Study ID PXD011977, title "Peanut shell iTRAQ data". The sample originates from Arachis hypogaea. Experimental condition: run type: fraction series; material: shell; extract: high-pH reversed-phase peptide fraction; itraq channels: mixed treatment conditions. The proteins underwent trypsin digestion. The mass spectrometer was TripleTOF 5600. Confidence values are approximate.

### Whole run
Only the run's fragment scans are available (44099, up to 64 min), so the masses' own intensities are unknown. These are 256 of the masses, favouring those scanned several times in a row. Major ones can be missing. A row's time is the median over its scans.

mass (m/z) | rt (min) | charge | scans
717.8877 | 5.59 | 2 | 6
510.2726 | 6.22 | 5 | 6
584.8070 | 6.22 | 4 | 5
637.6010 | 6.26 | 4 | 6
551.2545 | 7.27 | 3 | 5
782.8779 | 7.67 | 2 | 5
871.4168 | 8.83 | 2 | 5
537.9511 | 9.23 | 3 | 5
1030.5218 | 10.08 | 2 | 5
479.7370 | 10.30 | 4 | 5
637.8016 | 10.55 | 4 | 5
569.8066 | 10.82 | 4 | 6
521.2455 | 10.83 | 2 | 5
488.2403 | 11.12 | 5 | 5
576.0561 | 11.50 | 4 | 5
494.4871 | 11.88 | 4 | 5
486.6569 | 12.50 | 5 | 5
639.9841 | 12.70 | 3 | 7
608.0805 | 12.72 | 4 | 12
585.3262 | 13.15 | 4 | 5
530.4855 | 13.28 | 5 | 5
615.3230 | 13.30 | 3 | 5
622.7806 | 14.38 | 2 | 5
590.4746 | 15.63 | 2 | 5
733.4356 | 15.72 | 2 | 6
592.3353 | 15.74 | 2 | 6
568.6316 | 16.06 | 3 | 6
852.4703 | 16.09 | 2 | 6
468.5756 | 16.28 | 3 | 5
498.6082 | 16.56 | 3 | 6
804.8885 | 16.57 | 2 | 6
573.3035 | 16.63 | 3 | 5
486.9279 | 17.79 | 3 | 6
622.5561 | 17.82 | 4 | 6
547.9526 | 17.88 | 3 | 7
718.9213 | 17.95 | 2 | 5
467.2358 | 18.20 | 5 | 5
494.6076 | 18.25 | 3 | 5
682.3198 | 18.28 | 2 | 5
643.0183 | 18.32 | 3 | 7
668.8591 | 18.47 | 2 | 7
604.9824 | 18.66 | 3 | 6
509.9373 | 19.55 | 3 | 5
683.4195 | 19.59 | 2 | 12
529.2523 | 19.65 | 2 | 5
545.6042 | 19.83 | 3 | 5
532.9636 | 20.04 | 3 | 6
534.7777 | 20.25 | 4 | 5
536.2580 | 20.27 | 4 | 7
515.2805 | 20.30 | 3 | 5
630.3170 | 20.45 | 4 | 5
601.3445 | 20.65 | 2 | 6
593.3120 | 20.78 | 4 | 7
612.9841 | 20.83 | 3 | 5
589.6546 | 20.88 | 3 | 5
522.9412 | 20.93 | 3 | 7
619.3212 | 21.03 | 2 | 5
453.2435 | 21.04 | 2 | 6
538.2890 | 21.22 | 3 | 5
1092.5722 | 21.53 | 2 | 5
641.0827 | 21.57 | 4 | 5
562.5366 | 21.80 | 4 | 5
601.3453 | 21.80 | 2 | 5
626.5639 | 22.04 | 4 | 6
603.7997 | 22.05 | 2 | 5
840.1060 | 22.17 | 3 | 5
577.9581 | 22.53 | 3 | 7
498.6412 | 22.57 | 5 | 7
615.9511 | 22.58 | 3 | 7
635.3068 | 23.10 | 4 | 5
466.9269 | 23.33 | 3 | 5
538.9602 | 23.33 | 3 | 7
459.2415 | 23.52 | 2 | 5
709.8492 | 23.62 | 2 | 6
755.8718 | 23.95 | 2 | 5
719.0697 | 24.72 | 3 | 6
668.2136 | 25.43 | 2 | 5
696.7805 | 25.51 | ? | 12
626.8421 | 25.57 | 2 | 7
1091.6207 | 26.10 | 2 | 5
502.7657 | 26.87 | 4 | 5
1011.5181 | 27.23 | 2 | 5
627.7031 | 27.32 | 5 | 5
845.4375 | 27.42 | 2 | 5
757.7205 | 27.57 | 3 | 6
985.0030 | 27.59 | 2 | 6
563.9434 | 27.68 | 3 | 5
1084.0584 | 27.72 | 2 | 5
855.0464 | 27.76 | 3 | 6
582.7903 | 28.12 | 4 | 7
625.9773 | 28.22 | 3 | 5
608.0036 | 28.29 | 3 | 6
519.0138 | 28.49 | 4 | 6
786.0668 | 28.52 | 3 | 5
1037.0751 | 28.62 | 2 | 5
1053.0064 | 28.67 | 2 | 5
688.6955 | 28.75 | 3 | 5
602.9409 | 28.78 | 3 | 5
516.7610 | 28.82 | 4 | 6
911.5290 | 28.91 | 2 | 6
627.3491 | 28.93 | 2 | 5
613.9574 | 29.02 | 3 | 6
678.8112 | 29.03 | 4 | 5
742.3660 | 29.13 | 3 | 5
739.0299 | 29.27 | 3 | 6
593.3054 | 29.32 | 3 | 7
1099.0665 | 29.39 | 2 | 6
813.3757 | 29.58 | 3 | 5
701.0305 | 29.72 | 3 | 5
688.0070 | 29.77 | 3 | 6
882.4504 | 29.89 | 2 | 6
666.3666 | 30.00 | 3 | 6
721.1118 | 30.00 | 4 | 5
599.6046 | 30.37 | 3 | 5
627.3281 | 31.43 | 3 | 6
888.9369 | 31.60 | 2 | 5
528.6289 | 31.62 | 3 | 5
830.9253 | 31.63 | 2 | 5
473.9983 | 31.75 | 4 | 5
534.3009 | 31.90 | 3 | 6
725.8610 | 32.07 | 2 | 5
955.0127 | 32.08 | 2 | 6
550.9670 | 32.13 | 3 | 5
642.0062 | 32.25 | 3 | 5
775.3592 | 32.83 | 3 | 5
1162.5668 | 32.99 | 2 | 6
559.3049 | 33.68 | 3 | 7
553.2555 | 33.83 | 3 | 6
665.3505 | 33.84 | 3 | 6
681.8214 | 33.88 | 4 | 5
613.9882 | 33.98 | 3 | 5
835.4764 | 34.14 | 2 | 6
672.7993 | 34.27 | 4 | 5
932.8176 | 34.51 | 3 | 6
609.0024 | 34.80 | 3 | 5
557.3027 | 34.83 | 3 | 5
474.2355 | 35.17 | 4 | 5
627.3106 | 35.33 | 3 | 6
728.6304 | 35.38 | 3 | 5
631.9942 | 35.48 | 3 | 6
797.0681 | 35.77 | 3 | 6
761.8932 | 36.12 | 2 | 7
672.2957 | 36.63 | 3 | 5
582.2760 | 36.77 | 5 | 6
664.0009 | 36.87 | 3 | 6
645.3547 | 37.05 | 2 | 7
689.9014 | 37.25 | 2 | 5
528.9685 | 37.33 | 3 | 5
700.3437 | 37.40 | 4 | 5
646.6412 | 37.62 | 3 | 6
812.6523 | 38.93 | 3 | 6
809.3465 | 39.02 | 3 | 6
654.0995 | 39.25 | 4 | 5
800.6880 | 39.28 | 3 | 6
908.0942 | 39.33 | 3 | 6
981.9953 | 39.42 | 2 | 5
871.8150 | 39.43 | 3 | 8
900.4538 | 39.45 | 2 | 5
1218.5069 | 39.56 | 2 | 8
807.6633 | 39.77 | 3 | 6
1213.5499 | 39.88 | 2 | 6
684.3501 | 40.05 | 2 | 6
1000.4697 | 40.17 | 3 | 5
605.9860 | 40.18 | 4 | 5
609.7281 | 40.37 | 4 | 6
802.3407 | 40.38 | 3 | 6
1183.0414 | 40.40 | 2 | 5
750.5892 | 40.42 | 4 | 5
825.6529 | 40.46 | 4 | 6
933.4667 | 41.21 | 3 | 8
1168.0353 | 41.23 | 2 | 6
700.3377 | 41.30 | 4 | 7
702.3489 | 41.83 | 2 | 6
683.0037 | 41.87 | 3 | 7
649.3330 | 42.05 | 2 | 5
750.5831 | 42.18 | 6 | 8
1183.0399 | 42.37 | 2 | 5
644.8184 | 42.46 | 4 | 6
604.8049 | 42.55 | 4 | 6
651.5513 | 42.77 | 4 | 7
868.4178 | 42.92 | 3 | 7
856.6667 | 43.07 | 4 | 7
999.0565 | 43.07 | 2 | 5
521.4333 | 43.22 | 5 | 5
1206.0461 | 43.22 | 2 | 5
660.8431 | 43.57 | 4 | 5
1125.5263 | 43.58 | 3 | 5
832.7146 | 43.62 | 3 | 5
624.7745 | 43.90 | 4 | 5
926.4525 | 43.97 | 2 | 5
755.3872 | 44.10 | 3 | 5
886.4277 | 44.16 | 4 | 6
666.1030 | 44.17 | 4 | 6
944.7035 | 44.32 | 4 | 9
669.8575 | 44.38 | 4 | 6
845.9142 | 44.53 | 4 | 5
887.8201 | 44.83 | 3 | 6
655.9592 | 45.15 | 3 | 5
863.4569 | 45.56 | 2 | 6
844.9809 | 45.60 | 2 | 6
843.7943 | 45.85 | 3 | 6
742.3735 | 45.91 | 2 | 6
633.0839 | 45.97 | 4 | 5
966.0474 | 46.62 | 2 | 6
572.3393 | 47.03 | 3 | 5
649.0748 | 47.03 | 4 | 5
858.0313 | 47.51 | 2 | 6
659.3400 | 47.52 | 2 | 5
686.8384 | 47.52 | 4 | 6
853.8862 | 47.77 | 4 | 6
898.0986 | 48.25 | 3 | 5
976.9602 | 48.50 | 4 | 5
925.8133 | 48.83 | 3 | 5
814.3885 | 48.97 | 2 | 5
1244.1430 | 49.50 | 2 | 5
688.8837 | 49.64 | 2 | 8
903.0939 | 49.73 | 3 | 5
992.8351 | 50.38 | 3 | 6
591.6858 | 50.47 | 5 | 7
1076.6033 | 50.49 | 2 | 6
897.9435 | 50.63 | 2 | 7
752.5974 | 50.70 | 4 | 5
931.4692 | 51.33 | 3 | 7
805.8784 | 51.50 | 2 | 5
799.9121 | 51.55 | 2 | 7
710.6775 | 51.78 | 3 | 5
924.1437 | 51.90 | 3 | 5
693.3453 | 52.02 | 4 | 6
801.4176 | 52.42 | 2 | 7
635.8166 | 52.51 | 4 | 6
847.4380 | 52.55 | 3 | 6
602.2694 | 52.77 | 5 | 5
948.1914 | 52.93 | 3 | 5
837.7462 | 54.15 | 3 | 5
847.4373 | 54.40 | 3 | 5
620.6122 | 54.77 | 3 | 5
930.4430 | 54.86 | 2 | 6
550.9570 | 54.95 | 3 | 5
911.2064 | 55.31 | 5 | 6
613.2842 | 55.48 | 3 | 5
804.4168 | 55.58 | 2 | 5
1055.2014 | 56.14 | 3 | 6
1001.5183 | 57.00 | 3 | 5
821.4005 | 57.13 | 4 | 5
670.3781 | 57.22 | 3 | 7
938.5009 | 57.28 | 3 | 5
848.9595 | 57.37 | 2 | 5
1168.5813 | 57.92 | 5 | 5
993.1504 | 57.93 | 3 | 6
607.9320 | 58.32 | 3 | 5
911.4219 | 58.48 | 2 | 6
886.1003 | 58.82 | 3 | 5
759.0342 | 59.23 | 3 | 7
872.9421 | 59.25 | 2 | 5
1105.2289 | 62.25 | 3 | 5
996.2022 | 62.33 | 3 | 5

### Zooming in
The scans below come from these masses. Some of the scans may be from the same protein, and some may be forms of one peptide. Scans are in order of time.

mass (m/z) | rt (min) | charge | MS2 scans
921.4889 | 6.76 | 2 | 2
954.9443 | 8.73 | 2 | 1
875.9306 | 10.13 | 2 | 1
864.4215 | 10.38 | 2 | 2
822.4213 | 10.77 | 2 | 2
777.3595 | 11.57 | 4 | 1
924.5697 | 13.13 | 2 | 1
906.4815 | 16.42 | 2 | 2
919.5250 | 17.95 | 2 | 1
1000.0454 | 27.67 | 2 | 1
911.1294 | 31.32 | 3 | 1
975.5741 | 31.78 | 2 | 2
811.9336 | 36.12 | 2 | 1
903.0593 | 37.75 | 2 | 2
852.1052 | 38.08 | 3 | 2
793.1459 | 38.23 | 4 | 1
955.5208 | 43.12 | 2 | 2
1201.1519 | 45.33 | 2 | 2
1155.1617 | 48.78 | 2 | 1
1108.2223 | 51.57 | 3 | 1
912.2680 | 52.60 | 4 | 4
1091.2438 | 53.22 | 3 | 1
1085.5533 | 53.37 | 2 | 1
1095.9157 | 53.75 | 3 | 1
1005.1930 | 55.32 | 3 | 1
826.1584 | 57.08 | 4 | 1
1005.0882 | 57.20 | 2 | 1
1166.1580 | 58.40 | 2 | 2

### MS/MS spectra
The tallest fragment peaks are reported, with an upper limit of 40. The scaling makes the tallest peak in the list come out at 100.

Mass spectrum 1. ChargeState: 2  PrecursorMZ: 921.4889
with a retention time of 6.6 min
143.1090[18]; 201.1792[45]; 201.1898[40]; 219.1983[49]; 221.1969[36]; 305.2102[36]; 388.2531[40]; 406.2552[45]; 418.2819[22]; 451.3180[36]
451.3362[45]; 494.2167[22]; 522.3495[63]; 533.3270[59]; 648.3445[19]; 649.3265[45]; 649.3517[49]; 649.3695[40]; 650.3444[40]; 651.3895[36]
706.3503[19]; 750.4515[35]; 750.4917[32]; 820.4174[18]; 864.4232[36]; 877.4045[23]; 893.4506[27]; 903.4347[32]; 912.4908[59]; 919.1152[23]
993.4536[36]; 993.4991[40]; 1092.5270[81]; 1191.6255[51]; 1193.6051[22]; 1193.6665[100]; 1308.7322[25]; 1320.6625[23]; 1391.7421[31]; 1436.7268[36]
Fragment assignments:
mz,ion
451.3180,y1
522.3495,y2
651.3895,y3
750.4515,y4
1193.6665,y9
1436.7268,y11
406.2552,b1
649.3517,b3
706.3503,b4
864.4232,b6
993.4536,b7
1092.5270,b8
1191.6255,b9
1320.6625,b10
912.4908,prec-H2O^2+
305.2102,intact tag
Rank 1: (itraq8)-TQDGGTEVVEAK(itraq8), confident, 99%
Source protein: Malate dehydrogenase (Ahy_A03g014799, A0A445DYK2)

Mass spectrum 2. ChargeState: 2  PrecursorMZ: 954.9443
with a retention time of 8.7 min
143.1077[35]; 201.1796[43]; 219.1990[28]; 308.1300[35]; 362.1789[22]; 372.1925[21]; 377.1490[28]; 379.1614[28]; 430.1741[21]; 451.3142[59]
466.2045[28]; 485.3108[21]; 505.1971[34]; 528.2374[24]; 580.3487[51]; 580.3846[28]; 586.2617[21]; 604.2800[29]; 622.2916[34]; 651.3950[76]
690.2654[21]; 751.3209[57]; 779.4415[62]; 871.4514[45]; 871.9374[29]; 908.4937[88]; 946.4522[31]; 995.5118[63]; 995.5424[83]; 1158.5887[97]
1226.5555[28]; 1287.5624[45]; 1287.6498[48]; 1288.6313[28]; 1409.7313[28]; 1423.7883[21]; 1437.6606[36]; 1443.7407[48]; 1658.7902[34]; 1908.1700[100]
Fragment assignments:
mz,ion
451.3142,y1
651.3950,y3
779.4415,y4
908.4937,y5
995.5424,y6
1158.5887,y7
1287.6498,y8
1443.7407,y10
1658.7902,y13
308.1300,b3
379.1614,b4
622.2916,b7
751.3209,b8
505.1971,b6-H2O
604.2800,b7-H2O
946.4522,prec-NH3^2+
Rank 1: SYGASGVEYSEQAEK(itraq8), confident, 99%
Source protein: Formate--tetrahydrofolate ligase (Ahy_B09g099514, A0A444XUW9)

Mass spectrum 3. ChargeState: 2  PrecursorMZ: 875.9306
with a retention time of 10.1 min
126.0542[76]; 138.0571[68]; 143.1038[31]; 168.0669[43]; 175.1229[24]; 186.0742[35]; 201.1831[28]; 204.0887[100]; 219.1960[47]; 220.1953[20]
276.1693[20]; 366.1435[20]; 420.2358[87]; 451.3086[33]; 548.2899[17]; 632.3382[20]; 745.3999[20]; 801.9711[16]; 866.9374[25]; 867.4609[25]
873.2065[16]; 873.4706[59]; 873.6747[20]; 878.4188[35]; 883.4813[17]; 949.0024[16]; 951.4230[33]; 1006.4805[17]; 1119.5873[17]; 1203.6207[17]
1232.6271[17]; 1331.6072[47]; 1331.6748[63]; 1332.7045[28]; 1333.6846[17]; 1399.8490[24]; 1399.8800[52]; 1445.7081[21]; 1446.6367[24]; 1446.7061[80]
Fragment assignments:
mz,ion
276.1693,y2
632.3382,y5
873.4706,y7
1331.6748,y12
420.2358,b1
548.2899,b3
878.4188,b6
1006.4805,b7
1232.6271,b9
866.9374,prec-H2O^2+
Rank 1: (itraq8)-DGASQDQILNETR, confident, 99%
Source protein: Protein TPLATE (Ahy_B06g084846, A0A444YSY4)

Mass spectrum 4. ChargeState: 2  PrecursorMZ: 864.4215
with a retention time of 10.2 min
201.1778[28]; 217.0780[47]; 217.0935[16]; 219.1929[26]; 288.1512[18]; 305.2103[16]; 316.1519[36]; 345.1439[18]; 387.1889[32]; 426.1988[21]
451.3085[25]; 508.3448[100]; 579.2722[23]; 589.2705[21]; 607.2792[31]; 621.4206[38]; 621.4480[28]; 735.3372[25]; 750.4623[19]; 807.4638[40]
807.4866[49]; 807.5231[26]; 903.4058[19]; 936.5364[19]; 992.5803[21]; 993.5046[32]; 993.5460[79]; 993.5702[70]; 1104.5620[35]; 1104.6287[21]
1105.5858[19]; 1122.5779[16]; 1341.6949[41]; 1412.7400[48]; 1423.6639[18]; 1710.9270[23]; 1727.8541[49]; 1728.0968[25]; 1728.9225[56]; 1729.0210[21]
Fragment assignments:
mz,ion
508.3448,y2
621.4206,y3
750.4623,y4
807.4866,y5
936.5364,y6
993.5460,y7
1341.6949,y10
1412.7400,y11
217.0780,b2
316.1519,b3
387.1889,b4
607.2792,b6
735.3372,b7
1104.5620,y8-NH3
426.1988,b5-H2O
589.2705,b6-H2O
288.1512,a3
Rank 1: SEVAGYQGEGELGK(itraq8), confident, 99%
Source protein: Malate dehydrogenase (Ahy_A03g014799, A0A445DYK2)

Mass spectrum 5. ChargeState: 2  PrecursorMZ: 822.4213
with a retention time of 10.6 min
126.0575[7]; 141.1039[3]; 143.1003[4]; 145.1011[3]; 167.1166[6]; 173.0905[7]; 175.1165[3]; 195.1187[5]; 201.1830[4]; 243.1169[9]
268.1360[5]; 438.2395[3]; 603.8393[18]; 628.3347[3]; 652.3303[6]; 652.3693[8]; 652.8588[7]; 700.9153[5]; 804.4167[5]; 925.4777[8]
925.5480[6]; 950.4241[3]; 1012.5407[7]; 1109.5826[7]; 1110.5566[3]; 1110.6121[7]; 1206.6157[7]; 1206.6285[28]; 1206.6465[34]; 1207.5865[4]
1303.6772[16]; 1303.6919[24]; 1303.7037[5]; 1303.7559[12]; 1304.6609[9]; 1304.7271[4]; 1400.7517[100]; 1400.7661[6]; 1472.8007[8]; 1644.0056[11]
Fragment assignments:
mz,ion
175.1165,y1
628.3347,y6
1012.5407,y10
1109.5826,y11
1206.6465,y12
603.8393,y12^2+
1303.7037,y13
1400.7517,y14
173.0905,b2
438.2395,b5
Rank 1: TAAPPPPSPLSAPSTPR, confident, 99%
Source protein: HMG-Y-related protein A (Ahy_A07g032173, A0A445C661)

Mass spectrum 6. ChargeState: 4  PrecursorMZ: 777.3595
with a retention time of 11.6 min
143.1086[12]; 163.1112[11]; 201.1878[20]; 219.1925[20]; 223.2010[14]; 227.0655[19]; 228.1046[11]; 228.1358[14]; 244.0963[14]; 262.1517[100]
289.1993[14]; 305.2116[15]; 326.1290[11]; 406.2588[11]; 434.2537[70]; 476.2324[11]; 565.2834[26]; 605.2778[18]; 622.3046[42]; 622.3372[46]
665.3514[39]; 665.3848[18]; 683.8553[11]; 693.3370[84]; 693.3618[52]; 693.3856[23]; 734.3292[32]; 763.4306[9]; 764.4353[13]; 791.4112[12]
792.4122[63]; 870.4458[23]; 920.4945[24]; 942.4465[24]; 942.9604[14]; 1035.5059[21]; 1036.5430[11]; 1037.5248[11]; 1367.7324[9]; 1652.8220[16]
Fragment assignments:
mz,ion
262.1517,y2
605.2778,y5
734.3292,y6
683.8553,y9^2+
791.4112,y11^2+
1652.8220,y12
870.4458,y13^2+
434.2537,b1
693.3618,b4
792.4122,b5
920.4945,b6
1035.5059,b7
406.2588,a1
228.1358,int(VQ)
305.2116,intact tag
Rank 1: (itraq8)-EMGAVQDSTGSSASQAEK(itraq8)EEVDSR, confident, 99%
Source protein: RRM domain-containing protein (Ahy_A09g042954, A0A445BH67)

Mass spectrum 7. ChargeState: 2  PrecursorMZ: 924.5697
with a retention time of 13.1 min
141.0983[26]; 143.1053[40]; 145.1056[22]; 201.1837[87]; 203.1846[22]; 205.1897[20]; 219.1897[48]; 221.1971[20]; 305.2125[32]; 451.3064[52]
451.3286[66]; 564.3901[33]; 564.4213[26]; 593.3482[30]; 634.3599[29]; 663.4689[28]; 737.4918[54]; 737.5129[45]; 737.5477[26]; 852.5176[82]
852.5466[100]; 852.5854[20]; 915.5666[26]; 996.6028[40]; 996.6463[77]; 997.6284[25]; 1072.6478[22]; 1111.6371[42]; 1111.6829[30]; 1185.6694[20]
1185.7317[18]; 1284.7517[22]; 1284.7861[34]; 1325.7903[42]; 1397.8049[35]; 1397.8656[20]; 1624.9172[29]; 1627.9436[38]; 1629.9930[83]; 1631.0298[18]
Fragment assignments:
mz,ion
451.3286,y1
663.4689,y3
996.6463,y6
1111.6829,y7
737.5129,b1
852.5466,b2
1072.6478,b4
1185.7317,b5
593.3482,b5^2+
1284.7861,b6
1397.8656,b7
915.5666,prec-H2O^2+
305.2125,intact tag
Rank 1: (itraq8)-K(itraq8)N(deam)GYIVIK(itraq8), confident, 99%
Source protein: Eukaryotic translation initiation factor 5A (Ahy_B01g056772, A0A445AZP6)

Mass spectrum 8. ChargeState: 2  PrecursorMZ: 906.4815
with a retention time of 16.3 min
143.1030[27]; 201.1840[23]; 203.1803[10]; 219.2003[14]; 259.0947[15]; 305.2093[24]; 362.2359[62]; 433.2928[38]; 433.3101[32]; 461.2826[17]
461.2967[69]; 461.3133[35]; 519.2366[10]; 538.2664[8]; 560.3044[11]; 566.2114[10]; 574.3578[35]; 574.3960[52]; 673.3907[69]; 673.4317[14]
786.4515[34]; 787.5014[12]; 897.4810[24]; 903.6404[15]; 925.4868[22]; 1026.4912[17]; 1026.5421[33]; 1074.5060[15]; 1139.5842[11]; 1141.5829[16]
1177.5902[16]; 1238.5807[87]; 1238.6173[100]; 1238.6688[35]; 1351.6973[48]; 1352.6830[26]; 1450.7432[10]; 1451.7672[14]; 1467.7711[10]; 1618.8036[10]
Fragment assignments:
mz,ion
560.3044,y6
673.3907,y7
925.4868,y9
1026.5421,y10
1238.6173,y12
1351.6973,y13
1450.7432,y14
362.2359,b1
461.2967,b2
574.3960,b3
786.4515,b5
1139.5842,b8
433.3101,a2
897.4810,prec-H2O^2+
305.2093,intact tag
Rank 1: (itraq8)-GVLPDTHDLAATAAR, confident, 99%
Source protein: 2-hydroxyacyl-CoA lyase (Ahy_B05g074426, A0A444YYV3)

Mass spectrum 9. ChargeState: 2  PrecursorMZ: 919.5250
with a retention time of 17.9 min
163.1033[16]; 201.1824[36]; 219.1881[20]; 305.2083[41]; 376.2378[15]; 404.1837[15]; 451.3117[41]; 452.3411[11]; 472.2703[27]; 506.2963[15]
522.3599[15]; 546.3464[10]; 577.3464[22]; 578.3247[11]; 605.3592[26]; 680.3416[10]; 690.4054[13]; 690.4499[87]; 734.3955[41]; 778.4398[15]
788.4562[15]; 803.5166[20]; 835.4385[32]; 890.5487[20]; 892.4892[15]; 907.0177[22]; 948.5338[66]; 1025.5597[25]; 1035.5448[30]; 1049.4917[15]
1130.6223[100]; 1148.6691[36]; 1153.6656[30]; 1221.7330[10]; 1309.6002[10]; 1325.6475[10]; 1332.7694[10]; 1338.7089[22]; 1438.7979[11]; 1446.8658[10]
Fragment assignments:
mz,ion
451.3117,y1
522.3599,y2
690.4499,y4
803.5166,y5
890.5487,y6
1446.8658,y11
506.2963,b2
605.3592,b3
734.3955,b4
835.4385,b5
948.5338,b6
1035.5448,b7
1148.6691,b8
1130.6223,b8-H2O
Rank 1: (itraq8)-SNVETLSIPAAK(itraq8), confident, 99%
Source protein: Alanine--tRNA ligase (Ahy_B03g067845, A0A445A7V3)

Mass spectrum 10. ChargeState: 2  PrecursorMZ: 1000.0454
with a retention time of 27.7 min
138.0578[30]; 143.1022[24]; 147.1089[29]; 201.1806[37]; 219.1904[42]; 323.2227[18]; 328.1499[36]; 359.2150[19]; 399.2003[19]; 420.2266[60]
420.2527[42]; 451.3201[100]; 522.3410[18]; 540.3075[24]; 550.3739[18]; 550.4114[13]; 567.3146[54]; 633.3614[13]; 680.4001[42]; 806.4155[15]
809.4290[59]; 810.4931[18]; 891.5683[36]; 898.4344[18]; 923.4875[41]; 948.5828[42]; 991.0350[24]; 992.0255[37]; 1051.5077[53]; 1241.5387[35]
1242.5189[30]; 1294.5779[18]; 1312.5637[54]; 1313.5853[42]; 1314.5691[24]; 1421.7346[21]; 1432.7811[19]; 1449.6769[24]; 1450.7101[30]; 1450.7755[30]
Fragment assignments:
mz,ion
451.3201,y1
891.5683,y5
948.5828,y6
567.3146,b2
680.4001,b3
809.4290,b4
923.4875,b5
Rank 1: (itraq8)-DFIENQGPMLVK(itraq8), confident, 99%
Source protein: Isochorismatase-like domain-containing protein (Ahy_B09g094918, A0A444XCK0)

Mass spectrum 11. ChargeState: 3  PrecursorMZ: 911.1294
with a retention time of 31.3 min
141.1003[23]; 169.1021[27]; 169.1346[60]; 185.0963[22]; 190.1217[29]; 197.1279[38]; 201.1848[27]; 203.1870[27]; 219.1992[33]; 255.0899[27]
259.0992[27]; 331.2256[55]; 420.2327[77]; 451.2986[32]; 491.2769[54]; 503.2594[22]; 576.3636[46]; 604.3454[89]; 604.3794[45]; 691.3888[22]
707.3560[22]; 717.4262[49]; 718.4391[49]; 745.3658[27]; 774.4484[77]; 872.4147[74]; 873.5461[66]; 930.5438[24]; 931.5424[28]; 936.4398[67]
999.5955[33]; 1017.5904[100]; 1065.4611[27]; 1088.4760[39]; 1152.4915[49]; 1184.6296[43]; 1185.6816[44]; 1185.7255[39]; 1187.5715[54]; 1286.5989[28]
Fragment assignments:
mz,ion
1065.4611,y10
1152.4915,y11
420.2327,b1
491.2769,b2
873.5461,b6
930.5438,b7
1017.5904,b8
1185.6816,b10
1187.5715,y12-CH4SO
999.5955,b8-H2O
576.3636,a3
931.5424,b7 13C
Rank 1: (itraq8)-DAILGVGSPAPVVVSEGANTM(ox)DVGR, probable, 90%
Source protein: 2-hydroxyacyl-CoA lyase (Ahy_B05g074426, A0A444YYV3)

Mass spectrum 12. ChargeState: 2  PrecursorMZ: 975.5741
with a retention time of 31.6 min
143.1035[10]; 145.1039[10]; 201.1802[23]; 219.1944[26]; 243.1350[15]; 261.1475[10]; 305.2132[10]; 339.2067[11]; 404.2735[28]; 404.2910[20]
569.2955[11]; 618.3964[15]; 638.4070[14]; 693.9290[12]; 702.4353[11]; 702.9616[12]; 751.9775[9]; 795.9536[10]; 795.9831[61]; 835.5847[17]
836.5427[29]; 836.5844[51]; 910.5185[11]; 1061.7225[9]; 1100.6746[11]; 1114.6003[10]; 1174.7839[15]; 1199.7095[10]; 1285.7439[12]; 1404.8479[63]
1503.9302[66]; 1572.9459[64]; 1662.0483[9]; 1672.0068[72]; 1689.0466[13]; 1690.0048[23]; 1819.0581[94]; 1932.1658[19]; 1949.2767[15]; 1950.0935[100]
Fragment assignments:
mz,ion
261.1475,y2
1114.6003,y10
404.2735,b1
836.5844,b2
1174.7839,b5
638.4070,b6^2+
1404.8479,b7
1503.9302,b8
795.9831,b9^2+
1690.0048,b10
1819.0581,b11
243.1350,y2-H2O
693.9290,b7-H2O^2+
1572.9459,b9-H2O
1672.0068,b10-H2O
305.2132,intact tag
Rank 1: (itraq8)-VK(itraq8)PQLTEVSVEI, confident, 99%
Source protein: HMG-Y-related protein A (Ahy_A07g032173, A0A445C661)

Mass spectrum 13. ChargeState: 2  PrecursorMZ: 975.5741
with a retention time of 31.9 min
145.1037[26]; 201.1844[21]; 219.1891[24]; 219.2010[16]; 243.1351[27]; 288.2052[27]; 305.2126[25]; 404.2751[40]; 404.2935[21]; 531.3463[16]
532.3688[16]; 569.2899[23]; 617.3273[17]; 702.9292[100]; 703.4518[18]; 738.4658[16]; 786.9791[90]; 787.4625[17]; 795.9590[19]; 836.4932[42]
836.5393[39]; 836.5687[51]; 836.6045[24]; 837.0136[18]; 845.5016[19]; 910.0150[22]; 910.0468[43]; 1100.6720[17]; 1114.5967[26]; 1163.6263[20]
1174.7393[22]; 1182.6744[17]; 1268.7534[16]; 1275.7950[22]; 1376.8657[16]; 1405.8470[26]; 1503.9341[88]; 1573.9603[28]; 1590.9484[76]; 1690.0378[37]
Same precursor as scan 12 and at about the same time. Shared peaks include that scan's b1, b2, b8, b10 and y10.
Fragment assignments:
mz,ion
1114.5967,y10
404.2751,b1
836.5687,b2
1275.7950,b6
702.9292,b7^2+
1503.9341,b8
1590.9484,b9
1690.0378,b10
845.5016,b10^2+
910.0468,b11^2+
243.1351,y2-H2O
1573.9603,b9-NH3
786.9791,b9-H2O^2+
787.4625,b9-NH3^2+
837.0136,b10-NH3^2+
569.2899,int(PQLTE)
305.2126,intact tag
Rank 1: (itraq8)-VK(itraq8)PQLTEVSVEI, confident, 99%
Source protein: HMG-Y-related protein A (Ahy_A07g032173, A0A445C661)

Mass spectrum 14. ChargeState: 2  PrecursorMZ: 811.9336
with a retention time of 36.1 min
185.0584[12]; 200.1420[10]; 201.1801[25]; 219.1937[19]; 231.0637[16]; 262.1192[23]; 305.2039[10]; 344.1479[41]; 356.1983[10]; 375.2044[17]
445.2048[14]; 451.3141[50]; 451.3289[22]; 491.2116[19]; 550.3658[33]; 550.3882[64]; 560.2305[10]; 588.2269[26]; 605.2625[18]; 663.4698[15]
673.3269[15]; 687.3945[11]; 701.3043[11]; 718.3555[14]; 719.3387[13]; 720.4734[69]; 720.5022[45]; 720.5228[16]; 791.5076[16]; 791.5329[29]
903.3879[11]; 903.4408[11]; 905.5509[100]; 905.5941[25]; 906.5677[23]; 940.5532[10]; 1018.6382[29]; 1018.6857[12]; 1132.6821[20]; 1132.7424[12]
Fragment assignments:
mz,ion
451.3141,y1
550.3882,y2
663.4698,y3
720.5022,y4
791.5329,y5
1018.6382,y7
1132.6821,y8
231.0637,b2
344.1479,b3
491.2116,b4
605.2625,b5
588.2269,b5-NH3
701.3043,b6-NH3
262.1192,int(FN)
375.2044,int(LFN)
Rank 1: DDLFNINAGIVK(itraq8), confident, 99%
Source protein: Malate dehydrogenase (Ahy_A03g014799, A0A445DYK2)

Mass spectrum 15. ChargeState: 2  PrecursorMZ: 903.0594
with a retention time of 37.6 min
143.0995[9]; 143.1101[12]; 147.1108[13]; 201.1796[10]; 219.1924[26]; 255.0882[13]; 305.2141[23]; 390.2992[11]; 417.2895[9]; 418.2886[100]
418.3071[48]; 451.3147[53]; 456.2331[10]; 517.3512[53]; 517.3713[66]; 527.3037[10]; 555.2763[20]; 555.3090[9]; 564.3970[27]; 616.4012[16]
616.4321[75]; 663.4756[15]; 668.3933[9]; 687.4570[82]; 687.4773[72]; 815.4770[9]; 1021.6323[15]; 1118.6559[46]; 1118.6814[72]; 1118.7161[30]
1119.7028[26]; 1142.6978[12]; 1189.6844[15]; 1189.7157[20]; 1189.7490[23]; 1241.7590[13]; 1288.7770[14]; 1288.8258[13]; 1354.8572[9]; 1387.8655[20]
Fragment assignments:
mz,ion
451.3147,y1
564.3970,y2
663.4756,y3
1021.6323,y6
1118.6814,y7
1189.7157,y8
1288.7770,y9
1387.8655,y10
418.2886,b1
517.3713,b2
616.4321,b3
687.4773,b4
1142.6978,b8
1241.7590,b9
1354.8572,b10
390.2992,a1
305.2141,intact tag
Rank 1: (itraq8)-LVVAPPNFVIK(itraq8), confident, 99%
Source protein: Proteasome subunit beta (Ahy_B03g065046, A0A445A0P3)

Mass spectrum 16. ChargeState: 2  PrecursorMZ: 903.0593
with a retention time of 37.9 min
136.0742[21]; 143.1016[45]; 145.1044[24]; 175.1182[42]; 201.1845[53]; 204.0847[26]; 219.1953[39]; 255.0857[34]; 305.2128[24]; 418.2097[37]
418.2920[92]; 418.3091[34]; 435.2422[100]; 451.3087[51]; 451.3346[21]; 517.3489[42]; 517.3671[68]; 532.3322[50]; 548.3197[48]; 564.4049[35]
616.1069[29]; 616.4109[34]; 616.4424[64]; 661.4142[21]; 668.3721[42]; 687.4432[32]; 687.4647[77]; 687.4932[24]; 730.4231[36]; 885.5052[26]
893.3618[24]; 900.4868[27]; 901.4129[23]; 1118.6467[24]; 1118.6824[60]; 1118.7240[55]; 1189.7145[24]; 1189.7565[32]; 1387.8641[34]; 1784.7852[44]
Same precursor as scan 15 and at about the same time. Shared peaks include that scan's b1, b2, b3, b4, y2, y7, y8 and y10.
Fragment assignments:
mz,ion
564.4049,y2
1118.6824,y7
1189.7145,y8
1387.8641,y10
418.2920,b1
517.3671,b2
616.4424,b3
687.4647,b4
668.3721,int(PPNFVI)
305.2128,intact tag
Rank 1: (itraq8)-LVVAPPNFVIK(itraq8), confident, 99%
Source protein: Proteasome subunit beta (Ahy_B03g065046, A0A445A0P3)

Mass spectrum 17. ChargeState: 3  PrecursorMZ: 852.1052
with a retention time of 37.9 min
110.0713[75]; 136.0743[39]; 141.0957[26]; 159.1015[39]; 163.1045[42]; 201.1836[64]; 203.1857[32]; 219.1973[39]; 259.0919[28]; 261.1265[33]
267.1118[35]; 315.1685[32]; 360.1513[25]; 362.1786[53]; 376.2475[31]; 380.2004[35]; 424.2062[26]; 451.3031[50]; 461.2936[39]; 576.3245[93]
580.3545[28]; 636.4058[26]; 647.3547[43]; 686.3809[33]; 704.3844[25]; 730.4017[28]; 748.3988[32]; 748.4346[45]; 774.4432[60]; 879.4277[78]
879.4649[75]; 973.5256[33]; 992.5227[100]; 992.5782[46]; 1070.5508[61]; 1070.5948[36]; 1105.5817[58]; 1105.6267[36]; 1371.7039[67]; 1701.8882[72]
Fragment assignments:
mz,ion
580.3545,y2
973.5256,y5
1070.5508,y6
461.2936,b2
576.3245,b3
647.3547,b4
748.3988,b5
879.4649,b6
992.5227,b7
1105.6267,b8
1371.7039,b10
730.4017,b5-H2O
110.0713,imm H
136.0743,imm Y
Rank 1: (itraq8)-GVDATMILHELPYTEEK(itraq8), confident, 99%
Source protein: 4-hydroxy-3-methylbut-2-en-1-yl diphosphate synthase (ferredoxin), chloroplastic (Ahy_A08g039301, A0A445BVW2)

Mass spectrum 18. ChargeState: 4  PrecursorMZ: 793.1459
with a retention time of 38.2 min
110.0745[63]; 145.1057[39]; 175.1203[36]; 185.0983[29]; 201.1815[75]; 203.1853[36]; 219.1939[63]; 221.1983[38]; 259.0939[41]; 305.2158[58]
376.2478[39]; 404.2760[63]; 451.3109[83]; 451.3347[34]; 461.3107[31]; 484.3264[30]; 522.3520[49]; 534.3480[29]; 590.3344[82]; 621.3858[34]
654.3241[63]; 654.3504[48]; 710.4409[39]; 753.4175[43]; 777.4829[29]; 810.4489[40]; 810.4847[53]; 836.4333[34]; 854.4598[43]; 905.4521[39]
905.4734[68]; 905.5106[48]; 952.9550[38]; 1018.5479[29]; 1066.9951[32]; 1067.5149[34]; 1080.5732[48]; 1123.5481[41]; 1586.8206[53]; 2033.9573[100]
Fragment assignments:
mz,ion
451.3109,y1
522.3520,y2
710.4409,y4
376.2478,b1
654.3504,b3
753.4175,b4
854.4598,b5
952.9550,b15^2+
2033.9573,b16
1066.9951,b17^2+
1123.5481,b18^2+
836.4333,b5-H2O
1080.5732,b7-H2O
305.2158,intact tag
Rank 1: (itraq8)-AYDVTPFLDDHPGGDEVLLTSTAK(itraq8), probable, 90%
Source protein: Cytochrome b5 heme-binding domain-containing protein (Ahy_A02g009698, A0A445EHT4)

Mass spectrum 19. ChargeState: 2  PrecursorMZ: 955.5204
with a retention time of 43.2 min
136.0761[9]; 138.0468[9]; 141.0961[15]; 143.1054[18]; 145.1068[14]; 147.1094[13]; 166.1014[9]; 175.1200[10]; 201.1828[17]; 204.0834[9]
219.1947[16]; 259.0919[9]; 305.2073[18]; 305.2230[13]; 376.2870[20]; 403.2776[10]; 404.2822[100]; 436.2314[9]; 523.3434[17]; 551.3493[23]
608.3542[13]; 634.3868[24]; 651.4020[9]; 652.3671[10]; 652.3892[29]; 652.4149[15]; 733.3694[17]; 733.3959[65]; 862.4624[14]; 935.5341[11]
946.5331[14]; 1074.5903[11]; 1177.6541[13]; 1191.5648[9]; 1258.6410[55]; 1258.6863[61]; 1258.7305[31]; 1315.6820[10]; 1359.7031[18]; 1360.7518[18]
Fragment assignments:
mz,ion
175.1200,y1
733.3959,y7
1074.5903,y10
1258.6863,y12
1359.7031,y13
404.2822,b1
551.3493,b2
652.3892,b3
935.5341,b6
1177.6541,b8
634.3868,b3-H2O
376.2870,a1
946.5331,prec-H2O^2+
Rank 1: (itraq8)-VFTPSVIEPSFGIGR, confident, 99%
Source protein: a variant or close relative of glycine--tRNA ligase (Ahy_B01g051710, A0A445AMK7)

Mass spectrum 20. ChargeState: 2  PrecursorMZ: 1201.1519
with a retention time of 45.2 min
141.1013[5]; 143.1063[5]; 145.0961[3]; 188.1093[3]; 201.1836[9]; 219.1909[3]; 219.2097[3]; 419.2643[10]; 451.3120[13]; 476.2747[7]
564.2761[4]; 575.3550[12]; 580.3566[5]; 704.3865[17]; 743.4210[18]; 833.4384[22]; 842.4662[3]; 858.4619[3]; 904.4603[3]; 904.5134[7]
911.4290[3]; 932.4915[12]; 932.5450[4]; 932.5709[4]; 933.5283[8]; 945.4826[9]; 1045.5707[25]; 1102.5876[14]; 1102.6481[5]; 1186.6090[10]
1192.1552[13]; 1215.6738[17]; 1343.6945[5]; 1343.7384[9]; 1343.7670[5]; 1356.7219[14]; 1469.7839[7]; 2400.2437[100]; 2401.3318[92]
Fragment assignments:
mz,ion
451.3120,y1
580.3566,y2
743.4210,y3
858.4619,y4
945.4826,y5
1186.6090,y8
1356.7219,y10
1469.7839,y11
476.2747,b2
575.3550,b3
704.3865,b4
833.4384,b5
932.4915,b6
1045.5707,b7
1102.5876,b8
1215.6738,b9
1343.7384,b11
1192.1552,prec-H2O^2+
Rank 1: (itraq8)-NGVEEVLGLGALSDYEK(itraq8), confident, 99%
Source protein: Malate dehydrogenase (Ahy_A03g014799, A0A445DYK2)

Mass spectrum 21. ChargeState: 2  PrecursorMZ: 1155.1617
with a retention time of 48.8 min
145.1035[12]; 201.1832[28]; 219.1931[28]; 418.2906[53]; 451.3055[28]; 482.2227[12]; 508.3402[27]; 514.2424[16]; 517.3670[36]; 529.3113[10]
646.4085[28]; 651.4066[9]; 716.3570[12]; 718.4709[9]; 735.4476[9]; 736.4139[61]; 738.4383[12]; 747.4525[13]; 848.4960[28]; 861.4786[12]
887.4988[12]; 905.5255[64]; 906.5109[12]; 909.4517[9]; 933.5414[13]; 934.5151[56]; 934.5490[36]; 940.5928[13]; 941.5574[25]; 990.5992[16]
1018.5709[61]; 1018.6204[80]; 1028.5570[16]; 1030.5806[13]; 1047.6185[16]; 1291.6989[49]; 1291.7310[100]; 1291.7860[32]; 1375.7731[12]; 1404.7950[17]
Fragment assignments:
mz,ion
508.3402,y2
934.5490,y6
1047.6185,y7
1291.7310,y9
1404.7950,y10
418.2906,b1
517.3670,b2
646.4085,b3
747.4525,b4
848.4960,b5
905.5255,b6
1018.6204,b7
1030.5806,y7-NH3
887.4988,b6-H2O
Rank 1: (itraq8)-LVETTGIPFLPTPMGK(itraq8), confident, 99%
Source protein: 2-hydroxyacyl-CoA lyase (Ahy_B05g074426, A0A444YYV3)

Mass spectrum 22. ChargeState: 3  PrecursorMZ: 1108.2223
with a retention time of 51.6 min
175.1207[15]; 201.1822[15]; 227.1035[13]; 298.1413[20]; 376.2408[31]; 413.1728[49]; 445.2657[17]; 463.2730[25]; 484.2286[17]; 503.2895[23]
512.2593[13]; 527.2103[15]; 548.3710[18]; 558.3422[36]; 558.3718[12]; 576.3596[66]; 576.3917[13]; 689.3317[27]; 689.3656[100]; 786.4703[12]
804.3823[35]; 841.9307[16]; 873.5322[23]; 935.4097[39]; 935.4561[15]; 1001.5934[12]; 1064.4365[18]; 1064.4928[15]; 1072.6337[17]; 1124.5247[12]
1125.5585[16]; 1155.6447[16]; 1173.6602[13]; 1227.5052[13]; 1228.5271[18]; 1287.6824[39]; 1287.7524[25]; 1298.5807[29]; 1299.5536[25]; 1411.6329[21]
Fragment assignments:
mz,ion
175.1207,y1
503.2895,y4
689.3656,y6
804.3823,y7
935.4097,y8
1298.5807,y11
1411.6329,y12
463.2730,b2
576.3596,b3
873.5322,b6
1001.5934,b7
1072.6337,b8
1173.6602,b9
445.2657,b2-H2O
1155.6447,b9-H2O
548.3710,a3
227.1035,int(PE)
298.1413,int(PEA)
Rank 1: (itraq8)-ASIPLSQATNPEADVLLAYEMN(deam)GETLNR, probable, 90%
Source protein: Sulfite oxidase (Ahy_B06g085499, A0A444YUR8)

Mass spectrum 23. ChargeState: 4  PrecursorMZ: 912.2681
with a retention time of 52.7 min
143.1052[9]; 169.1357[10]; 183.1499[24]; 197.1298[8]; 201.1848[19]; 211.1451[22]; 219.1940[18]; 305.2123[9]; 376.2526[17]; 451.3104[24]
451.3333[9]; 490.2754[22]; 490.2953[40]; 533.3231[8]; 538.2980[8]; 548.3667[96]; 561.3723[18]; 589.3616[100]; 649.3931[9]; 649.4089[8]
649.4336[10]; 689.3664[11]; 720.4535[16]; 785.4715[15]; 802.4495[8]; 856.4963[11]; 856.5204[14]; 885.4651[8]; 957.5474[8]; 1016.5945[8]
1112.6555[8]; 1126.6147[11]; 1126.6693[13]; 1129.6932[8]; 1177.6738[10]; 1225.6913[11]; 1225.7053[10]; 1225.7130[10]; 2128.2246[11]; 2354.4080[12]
Fragment assignments:
mz,ion
451.3104,y1
548.3667,y2
649.4089,y3
720.4535,y4
376.2526,b1
490.2953,b2
589.3616,b3
785.4715,b5
856.5204,b6
1126.6693,b9
1225.7130,b10
957.5474,b18^2+
2128.2246,b20
2354.4080,b22
1177.6738,b22^2+
1112.6555,b21-NH3^2+
561.3723,a3
183.1499,int(LP-CO)
197.1298,int(VP)
211.1451,int(LP)
538.2980,int(PVAGVN)
305.2123,intact tag
Rank 1: (itraq8)-ANVPVAGVNVPVIGGHAGITILPLFSQATPK(itraq8), probable, 90%
Source protein: a variant or close relative of Malate dehydrogenase (Ahy_A03g014799, A0A445DYK2)

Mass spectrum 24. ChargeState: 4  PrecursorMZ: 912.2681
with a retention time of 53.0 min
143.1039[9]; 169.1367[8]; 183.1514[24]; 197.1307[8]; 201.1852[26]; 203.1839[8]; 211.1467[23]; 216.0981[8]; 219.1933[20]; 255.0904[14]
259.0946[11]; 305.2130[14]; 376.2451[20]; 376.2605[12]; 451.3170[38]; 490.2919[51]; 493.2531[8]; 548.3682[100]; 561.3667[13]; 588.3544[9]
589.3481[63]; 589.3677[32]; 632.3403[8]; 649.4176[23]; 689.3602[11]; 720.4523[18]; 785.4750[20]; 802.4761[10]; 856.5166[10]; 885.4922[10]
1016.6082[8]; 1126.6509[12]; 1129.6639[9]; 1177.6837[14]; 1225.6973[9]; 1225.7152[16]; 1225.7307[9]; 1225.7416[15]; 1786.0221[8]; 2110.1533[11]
The same precursor as scan 23 and at about the same time. The peaks in common include scan 23's b6, b9, b10, b22^2+, y1, y2, y3 and y4.
Fragment assignments:
mz,ion
451.3170,y1
548.3682,y2
649.4176,y3
720.4523,y4
376.2451,b1
490.2919,b2
785.4750,b5
856.5166,b6
1126.6509,b9
1225.7152,b10
1786.0221,b16
1177.6837,b22^2+
589.3481,y8-H2O^2+
561.3667,a3
216.0981,int(SQ)
305.2130,intact tag
Rank 1: (itraq8)-ANVPVAGVNVPVIGGHAGITILPLFSQATPK(itraq8), probable, 90%
Source protein: a variant or close relative of Malate dehydrogenase (Ahy_A03g014799, A0A445DYK2)

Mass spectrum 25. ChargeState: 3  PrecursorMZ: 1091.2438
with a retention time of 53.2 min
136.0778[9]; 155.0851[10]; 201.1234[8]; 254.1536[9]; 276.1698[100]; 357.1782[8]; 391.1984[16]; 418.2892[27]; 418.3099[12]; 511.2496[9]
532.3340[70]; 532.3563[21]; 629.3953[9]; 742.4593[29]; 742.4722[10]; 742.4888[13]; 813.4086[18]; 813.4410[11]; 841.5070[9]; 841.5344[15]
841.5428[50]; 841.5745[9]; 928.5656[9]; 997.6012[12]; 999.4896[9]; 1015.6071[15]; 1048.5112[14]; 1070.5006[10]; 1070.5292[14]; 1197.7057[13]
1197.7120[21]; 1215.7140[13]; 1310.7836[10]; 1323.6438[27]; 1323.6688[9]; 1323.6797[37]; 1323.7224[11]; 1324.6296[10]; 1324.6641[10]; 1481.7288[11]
Fragment assignments:
mz,ion
276.1698,y2
391.1984,y3
813.4086,y7
999.4896,y9
1070.5292,y10
1323.6688,y13
1481.7288,y15
418.2892,b1
532.3340,b2
629.3953,b3
742.4722,b4
841.5428,b5
928.5656,b6
1015.6071,b7
1215.7140,b9
997.6012,b7-H2O
1197.7120,b9-H2O
1310.7836,b10-H2O
201.1234,int(SL)
357.1782,int(DIAG)
511.2496,int(PGVAAD)
136.0778,imm Y
Rank 1: (itraq8)-LNPLVSSLSLYDIAGTPGVAADVSHVN(deam)TR, confident, 99%
Source protein: Malate dehydrogenase (Ahy_A03g014799, A0A445DYK2)

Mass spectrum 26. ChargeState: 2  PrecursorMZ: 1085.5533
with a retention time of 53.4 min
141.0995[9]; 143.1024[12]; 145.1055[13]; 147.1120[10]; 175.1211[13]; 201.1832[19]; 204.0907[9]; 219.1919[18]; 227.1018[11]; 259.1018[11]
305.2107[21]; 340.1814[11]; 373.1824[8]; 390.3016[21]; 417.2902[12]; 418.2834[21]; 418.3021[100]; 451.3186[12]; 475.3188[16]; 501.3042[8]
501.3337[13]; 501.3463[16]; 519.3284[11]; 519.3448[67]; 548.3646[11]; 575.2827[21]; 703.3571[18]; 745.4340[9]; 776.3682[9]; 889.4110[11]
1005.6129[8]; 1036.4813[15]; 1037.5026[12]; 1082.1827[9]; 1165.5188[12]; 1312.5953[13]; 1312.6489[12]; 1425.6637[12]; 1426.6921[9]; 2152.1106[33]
Fragment assignments:
mz,ion
175.1211,y1
575.2827,y5
703.3571,y6
889.4110,y7
1036.4813,y8
1165.5188,y9
1312.5953,y10
1425.6637,y11
418.3021,b1
519.3448,b2
745.4340,b4
373.1824,y3-NH3
501.3337,b2-H2O
390.3016,a1
227.1018,int(PE)
340.1814,int(PEL)
305.2107,intact tag
Rank 1: (itraq8)-LTPELFEFWQGQQSR, confident, 99%
Source protein: NAD(P)H-hydrate epimerase (Ahy_A08g038486, A0A445BTK6)

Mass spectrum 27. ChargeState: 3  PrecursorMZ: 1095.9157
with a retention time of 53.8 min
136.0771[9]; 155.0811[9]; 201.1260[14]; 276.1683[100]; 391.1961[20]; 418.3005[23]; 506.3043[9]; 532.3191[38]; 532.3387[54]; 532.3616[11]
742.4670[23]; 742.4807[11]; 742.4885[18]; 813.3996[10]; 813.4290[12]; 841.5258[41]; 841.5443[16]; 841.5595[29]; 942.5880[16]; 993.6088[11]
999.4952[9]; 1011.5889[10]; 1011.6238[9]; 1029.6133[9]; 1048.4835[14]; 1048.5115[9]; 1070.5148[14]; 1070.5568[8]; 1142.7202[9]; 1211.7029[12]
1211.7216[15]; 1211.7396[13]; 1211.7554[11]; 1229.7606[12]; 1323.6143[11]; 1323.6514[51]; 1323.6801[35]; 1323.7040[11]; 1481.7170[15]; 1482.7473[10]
Fragment assignments:
mz,ion
276.1683,y2
391.1961,y3
813.4290,y7
999.4952,y9
1070.5148,y10
1323.6514,y13
1481.7170,y15
418.3005,b1
532.3387,b2
742.4807,b4
841.5443,b5
942.5880,b6
1029.6133,b7
1142.7202,b8
1229.7606,b9
1011.6238,b7-H2O
1211.7216,b9-H2O
155.0811,int(PG)
201.1260,int(VT)
136.0771,imm Y
Rank 1: (itraq8)-LNPLVTSLSLYDIAGTPGVAADVSHVN(deam)TR, confident, 99%
Source protein: a variant or close relative of Malate dehydrogenase (Ahy_A03g014799, A0A445DYK2)

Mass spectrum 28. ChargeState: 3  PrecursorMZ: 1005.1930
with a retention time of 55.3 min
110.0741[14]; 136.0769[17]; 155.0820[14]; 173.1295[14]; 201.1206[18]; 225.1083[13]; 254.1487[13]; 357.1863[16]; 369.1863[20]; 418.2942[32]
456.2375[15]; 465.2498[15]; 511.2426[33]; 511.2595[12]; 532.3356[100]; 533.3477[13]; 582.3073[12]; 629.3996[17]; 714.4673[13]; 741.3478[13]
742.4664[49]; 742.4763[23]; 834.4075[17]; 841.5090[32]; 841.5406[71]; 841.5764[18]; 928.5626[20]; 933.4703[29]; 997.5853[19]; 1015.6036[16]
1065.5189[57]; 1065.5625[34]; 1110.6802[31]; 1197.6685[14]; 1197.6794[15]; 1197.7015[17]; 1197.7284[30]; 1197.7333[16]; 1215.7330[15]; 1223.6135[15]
Compared with scan 25, the neutral mass is about 258.15 Da lighter. Shared peaks include scan 25's b1, b2, b3, b4, b5, b6, b7 and b9. Moved by the same mass: that scan's y9 to 741.3478 (y7 here), y13 to 1065.5189 (y11 here).
Fragment assignments:
mz,ion
369.1863,y3
741.3478,y7
456.2375,y9^2+
1065.5189,y11
1223.6135,y13
418.2942,b1
532.3356,b2
629.3996,b3
742.4763,b4
841.5406,b5
928.5626,b6
1015.6036,b7
1215.7330,b9
834.4075,y17-H2O^2+
997.5853,b7-H2O
1110.6802,b8-H2O
1197.7015,b9-H2O
155.0820,int(PG)
173.1295,int(SL-CO)
201.1206,int(SL)
254.1487,int(PGV)
110.0741,imm H
136.0769,imm Y
Rank 1: (itraq8)-LNPLVSSLSLYDIAGTPGVAADVSHVN, confident, 99%
Source protein: Malate dehydrogenase (Ahy_A03g014799, A0A445DYK2)

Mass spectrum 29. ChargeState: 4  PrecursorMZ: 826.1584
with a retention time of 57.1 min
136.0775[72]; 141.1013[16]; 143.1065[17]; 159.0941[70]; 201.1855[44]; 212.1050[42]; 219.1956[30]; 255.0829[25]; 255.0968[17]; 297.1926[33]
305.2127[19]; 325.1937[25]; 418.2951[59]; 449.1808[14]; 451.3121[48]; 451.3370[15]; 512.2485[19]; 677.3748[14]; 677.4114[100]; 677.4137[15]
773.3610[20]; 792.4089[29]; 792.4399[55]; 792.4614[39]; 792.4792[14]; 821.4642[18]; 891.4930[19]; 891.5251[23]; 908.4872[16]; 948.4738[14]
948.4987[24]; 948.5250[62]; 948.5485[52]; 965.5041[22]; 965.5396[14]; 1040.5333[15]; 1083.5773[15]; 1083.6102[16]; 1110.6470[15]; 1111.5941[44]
Fragment assignments:
mz,ion
451.3121,y1
821.4642,y5
908.4872,y6
965.5041,y7
418.2951,b1
677.4137,b4
792.4399,b5
891.4930,b6
948.5250,b7
1111.5941,b8
948.4987,y7-NH3
449.1808,int(WFD)
136.0775,imm Y
159.0941,imm W
305.2127,intact tag
Rank 1: (itraq8)-LTGTDVGYPGGLWFDPLGWGSGSPEK(itraq8), probable, 90%
Source protein: Chlorophyll a-b binding protein, chloroplastic (Ahy_B02g057742, A0A445ACP9)

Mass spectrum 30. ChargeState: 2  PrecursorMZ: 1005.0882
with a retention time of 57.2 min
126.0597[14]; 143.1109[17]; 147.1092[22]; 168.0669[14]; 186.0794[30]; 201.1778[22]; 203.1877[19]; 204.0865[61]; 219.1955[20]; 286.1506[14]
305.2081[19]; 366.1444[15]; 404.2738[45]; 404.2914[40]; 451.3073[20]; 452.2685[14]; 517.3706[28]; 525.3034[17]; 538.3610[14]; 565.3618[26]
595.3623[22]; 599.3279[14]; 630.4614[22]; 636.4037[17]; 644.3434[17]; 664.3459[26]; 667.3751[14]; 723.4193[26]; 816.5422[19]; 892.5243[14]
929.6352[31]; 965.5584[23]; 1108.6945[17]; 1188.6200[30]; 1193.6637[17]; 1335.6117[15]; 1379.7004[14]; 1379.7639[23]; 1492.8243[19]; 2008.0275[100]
Fragment assignments:
mz,ion
595.3623,y3
723.4193,y4
965.5584,y6
1193.6637,y8
1379.7639,y10
1492.8243,y11
404.2738,b1
517.3706,b2
630.4614,b3
816.5422,b5
929.6352,b6
Rank 1: (itraq8)-VLLSVLDELQGSK(itraq8), confident, 99%
Source protein: Formate--tetrahydrofolate ligase (Ahy_B09g099514, A0A444XUW9)

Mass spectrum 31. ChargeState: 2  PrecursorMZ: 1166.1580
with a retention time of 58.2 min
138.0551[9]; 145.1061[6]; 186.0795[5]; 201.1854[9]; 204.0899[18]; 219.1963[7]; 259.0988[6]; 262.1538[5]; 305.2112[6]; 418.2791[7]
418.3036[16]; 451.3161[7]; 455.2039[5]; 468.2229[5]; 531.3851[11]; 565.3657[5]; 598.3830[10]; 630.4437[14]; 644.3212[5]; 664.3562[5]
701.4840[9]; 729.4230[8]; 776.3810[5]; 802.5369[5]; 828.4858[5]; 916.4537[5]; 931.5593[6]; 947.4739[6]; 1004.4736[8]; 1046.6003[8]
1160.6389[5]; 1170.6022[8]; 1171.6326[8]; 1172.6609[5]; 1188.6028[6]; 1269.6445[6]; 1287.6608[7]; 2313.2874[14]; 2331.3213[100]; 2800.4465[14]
Fragment assignments:
mz,ion
451.3161,y1
598.3830,y2
729.4230,y3
828.4858,y4
531.3851,b2
630.4437,b3
701.4840,b4
802.5369,b5
931.5593,b6
1046.6003,b7
1160.6389,b8
2331.3213,prec
305.2112,intact tag
Rank 1: (itraq8)-LLVATEDNPFVVMFK(itraq8), confident, 99%
Source protein: Uncharacterized protein (Ahy_A09g045910, A0A445BNF0)

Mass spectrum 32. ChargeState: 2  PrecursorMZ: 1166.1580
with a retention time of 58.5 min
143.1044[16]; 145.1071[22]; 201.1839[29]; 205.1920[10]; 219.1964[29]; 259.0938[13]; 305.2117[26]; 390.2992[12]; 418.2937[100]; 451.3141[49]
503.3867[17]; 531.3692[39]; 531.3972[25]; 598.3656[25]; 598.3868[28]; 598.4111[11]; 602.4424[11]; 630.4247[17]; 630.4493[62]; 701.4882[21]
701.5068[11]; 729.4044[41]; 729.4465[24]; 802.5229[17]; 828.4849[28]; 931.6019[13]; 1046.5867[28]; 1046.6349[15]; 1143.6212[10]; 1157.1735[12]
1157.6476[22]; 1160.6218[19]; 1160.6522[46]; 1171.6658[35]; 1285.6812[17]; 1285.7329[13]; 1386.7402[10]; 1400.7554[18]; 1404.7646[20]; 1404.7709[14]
The same precursor as scan 31 and at about the same time. The peaks in common include scan 31's b3, b4, b5, b7, b8, y1, y2 and y4.
Fragment assignments:
mz,ion
451.3141,y1
598.3868,y2
828.4849,y4
1171.6658,y7
1285.7329,y8
1400.7554,y9
418.2937,b1
630.4493,b3
701.4882,b4
802.5229,b5
1046.5867,b7
1160.6522,b8
1404.7646,b10
1143.6212,b8-NH3
1386.7402,b10-H2O
390.2992,a1
503.3867,a2
602.4424,a3
1157.1735,prec-H2O^2+
1157.6476,prec-NH3^2+
305.2117,intact tag
Rank 1: (itraq8)-LLVATEDNPFVVMFK(itraq8), confident, 99%
Source protein: Uncharacterized protein (Ahy_A09g045910, A0A445BNF0)

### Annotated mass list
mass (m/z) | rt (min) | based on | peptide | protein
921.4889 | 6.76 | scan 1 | (itraq8)-TQDGGTEVVEAK(itraq8) | Malate dehydrogenase (A0A445DYK2)
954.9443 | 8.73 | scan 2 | SYGASGVEYSEQAEK(itraq8) | Formate--tetrahydrofolate ligase (A0A444XUW9)
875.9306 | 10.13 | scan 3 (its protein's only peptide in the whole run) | (itraq8)-DGASQDQILNETR | Protein TPLATE (A0A444YSY4) (rests on one peptide)
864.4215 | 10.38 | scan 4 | SEVAGYQGEGELGK(itraq8) | Malate dehydrogenase (A0A445DYK2)
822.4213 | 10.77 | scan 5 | TAAPPPPSPLSAPSTPR | HMG-Y-related protein A (A0A445C661)
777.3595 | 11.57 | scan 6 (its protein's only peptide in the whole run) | (itraq8)-EMGAVQDSTGSSASQAEK(itraq8)EEVDSR | RRM domain-containing protein (A0A445BH67) (rests on one peptide)
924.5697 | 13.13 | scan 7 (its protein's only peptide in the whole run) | (itraq8)-K(itraq8)N(deam)GYIVIK(itraq8) | Eukaryotic translation initiation factor 5A (A0A445AZP6) (rests on one peptide)
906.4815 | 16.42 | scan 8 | (itraq8)-GVLPDTHDLAATAAR | 2-hydroxyacyl-CoA lyase (A0A444YYV3)
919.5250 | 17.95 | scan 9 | (itraq8)-SNVETLSIPAAK(itraq8) | Alanine--tRNA ligase (A0A445A7V3)
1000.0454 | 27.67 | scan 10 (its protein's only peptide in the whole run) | (itraq8)-DFIENQGPMLVK(itraq8) | Isochorismatase-like domain-containing protein (A0A444XCK0) (rests on one peptide)
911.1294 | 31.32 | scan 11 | (itraq8)-DAILGVGSPAPVVVSEGANTM(ox)DVGR | 2-hydroxyacyl-CoA lyase (A0A444YYV3)
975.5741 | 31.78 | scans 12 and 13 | (itraq8)-VK(itraq8)PQLTEVSVEI | HMG-Y-related protein A (A0A445C661)
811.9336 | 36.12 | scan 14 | DDLFNINAGIVK(itraq8) | Malate dehydrogenase (A0A445DYK2)
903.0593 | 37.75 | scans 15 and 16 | (itraq8)-LVVAPPNFVIK(itraq8) | Proteasome subunit beta (A0A445A0P3)
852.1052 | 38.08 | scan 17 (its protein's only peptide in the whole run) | (itraq8)-GVDATMILHELPYTEEK(itraq8) | 4-hydroxy-3-methylbut-2-en-1-yl diphosphate synthase (ferredoxin), chloroplastic (A0A445BVW2) (rests on one peptide)
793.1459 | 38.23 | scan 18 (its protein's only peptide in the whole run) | (itraq8)-AYDVTPFLDDHPGGDEVLLTSTAK(itraq8) | Cytochrome b5 heme-binding domain-containing protein (A0A445EHT4) (rests on one peptide)
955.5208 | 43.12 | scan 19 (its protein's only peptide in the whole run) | (itraq8)-VFTPSVIEPSFGIGR | a variant or close relative of glycine--tRNA ligase (A0A445AMK7) (rests on one peptide)
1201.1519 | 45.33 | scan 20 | (itraq8)-NGVEEVLGLGALSDYEK(itraq8) | Malate dehydrogenase (A0A445DYK2)
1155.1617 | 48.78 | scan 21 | (itraq8)-LVETTGIPFLPTPMGK(itraq8) | 2-hydroxyacyl-CoA lyase (A0A444YYV3)
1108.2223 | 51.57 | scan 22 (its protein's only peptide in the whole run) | (itraq8)-ASIPLSQATNPEADVLLAYEMN(deam)GETLNR | Sulfite oxidase (A0A444YUR8) (rests on one peptide)
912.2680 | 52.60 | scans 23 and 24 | (itraq8)-ANVPVAGVNVPVIGGHAGITILPLFSQATPK(itraq8) | a variant or close relative of Malate dehydrogenase (A0A445DYK2)
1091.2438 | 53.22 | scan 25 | (itraq8)-LNPLVSSLSLYDIAGTPGVAADVSHVN(deam)TR | Malate dehydrogenase (A0A445DYK2)
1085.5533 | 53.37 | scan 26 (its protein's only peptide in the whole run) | (itraq8)-LTPELFEFWQGQQSR | NAD(P)H-hydrate epimerase (A0A445BTK6) (rests on one peptide)
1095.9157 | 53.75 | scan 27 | (itraq8)-LNPLVTSLSLYDIAGTPGVAADVSHVN(deam)TR | a variant or close relative of Malate dehydrogenase (A0A445DYK2)
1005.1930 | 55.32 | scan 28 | (itraq8)-LNPLVSSLSLYDIAGTPGVAADVSHVN | Malate dehydrogenase (A0A445DYK2)
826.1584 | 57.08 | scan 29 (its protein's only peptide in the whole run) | (itraq8)-LTGTDVGYPGGLWFDPLGWGSGSPEK(itraq8) | Chlorophyll a-b binding protein, chloroplastic (A0A445ACP9) (rests on one peptide)
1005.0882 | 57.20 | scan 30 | (itraq8)-VLLSVLDELQGSK(itraq8) | Formate--tetrahydrofolate ligase (A0A444XUW9)
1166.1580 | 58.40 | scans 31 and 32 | (itraq8)-LLVATEDNPFVVMFK(itraq8) | Uncharacterized protein (A0A445BNF0)

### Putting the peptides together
- Scans 1, 4, 14, 20, 23, 24, 25, 27 and 28: 8 peptides of Malate dehydrogenase (Ahy_A03g014799, A0A445DYK2) or of its close relatives.
- Scans 2 and 30: 2 peptides of Formate--tetrahydrofolate ligase (Ahy_B09g099514, A0A444XUW9). These scans cover residues 55-67 and 534-548 of its 636 residues.
- Scans 5, 12 and 13: 2 peptides of HMG-Y-related protein A (Ahy_A07g032173, A0A445C661). These scans cover residues 146-162 and 170-181 of its 181 residues.
- Scans 8, 11 and 21: 3 peptides of 2-hydroxyacyl-CoA lyase (Ahy_B05g074426, A0A444YYV3). These scans cover residues 237-267 and 386-410 of its 570 residues.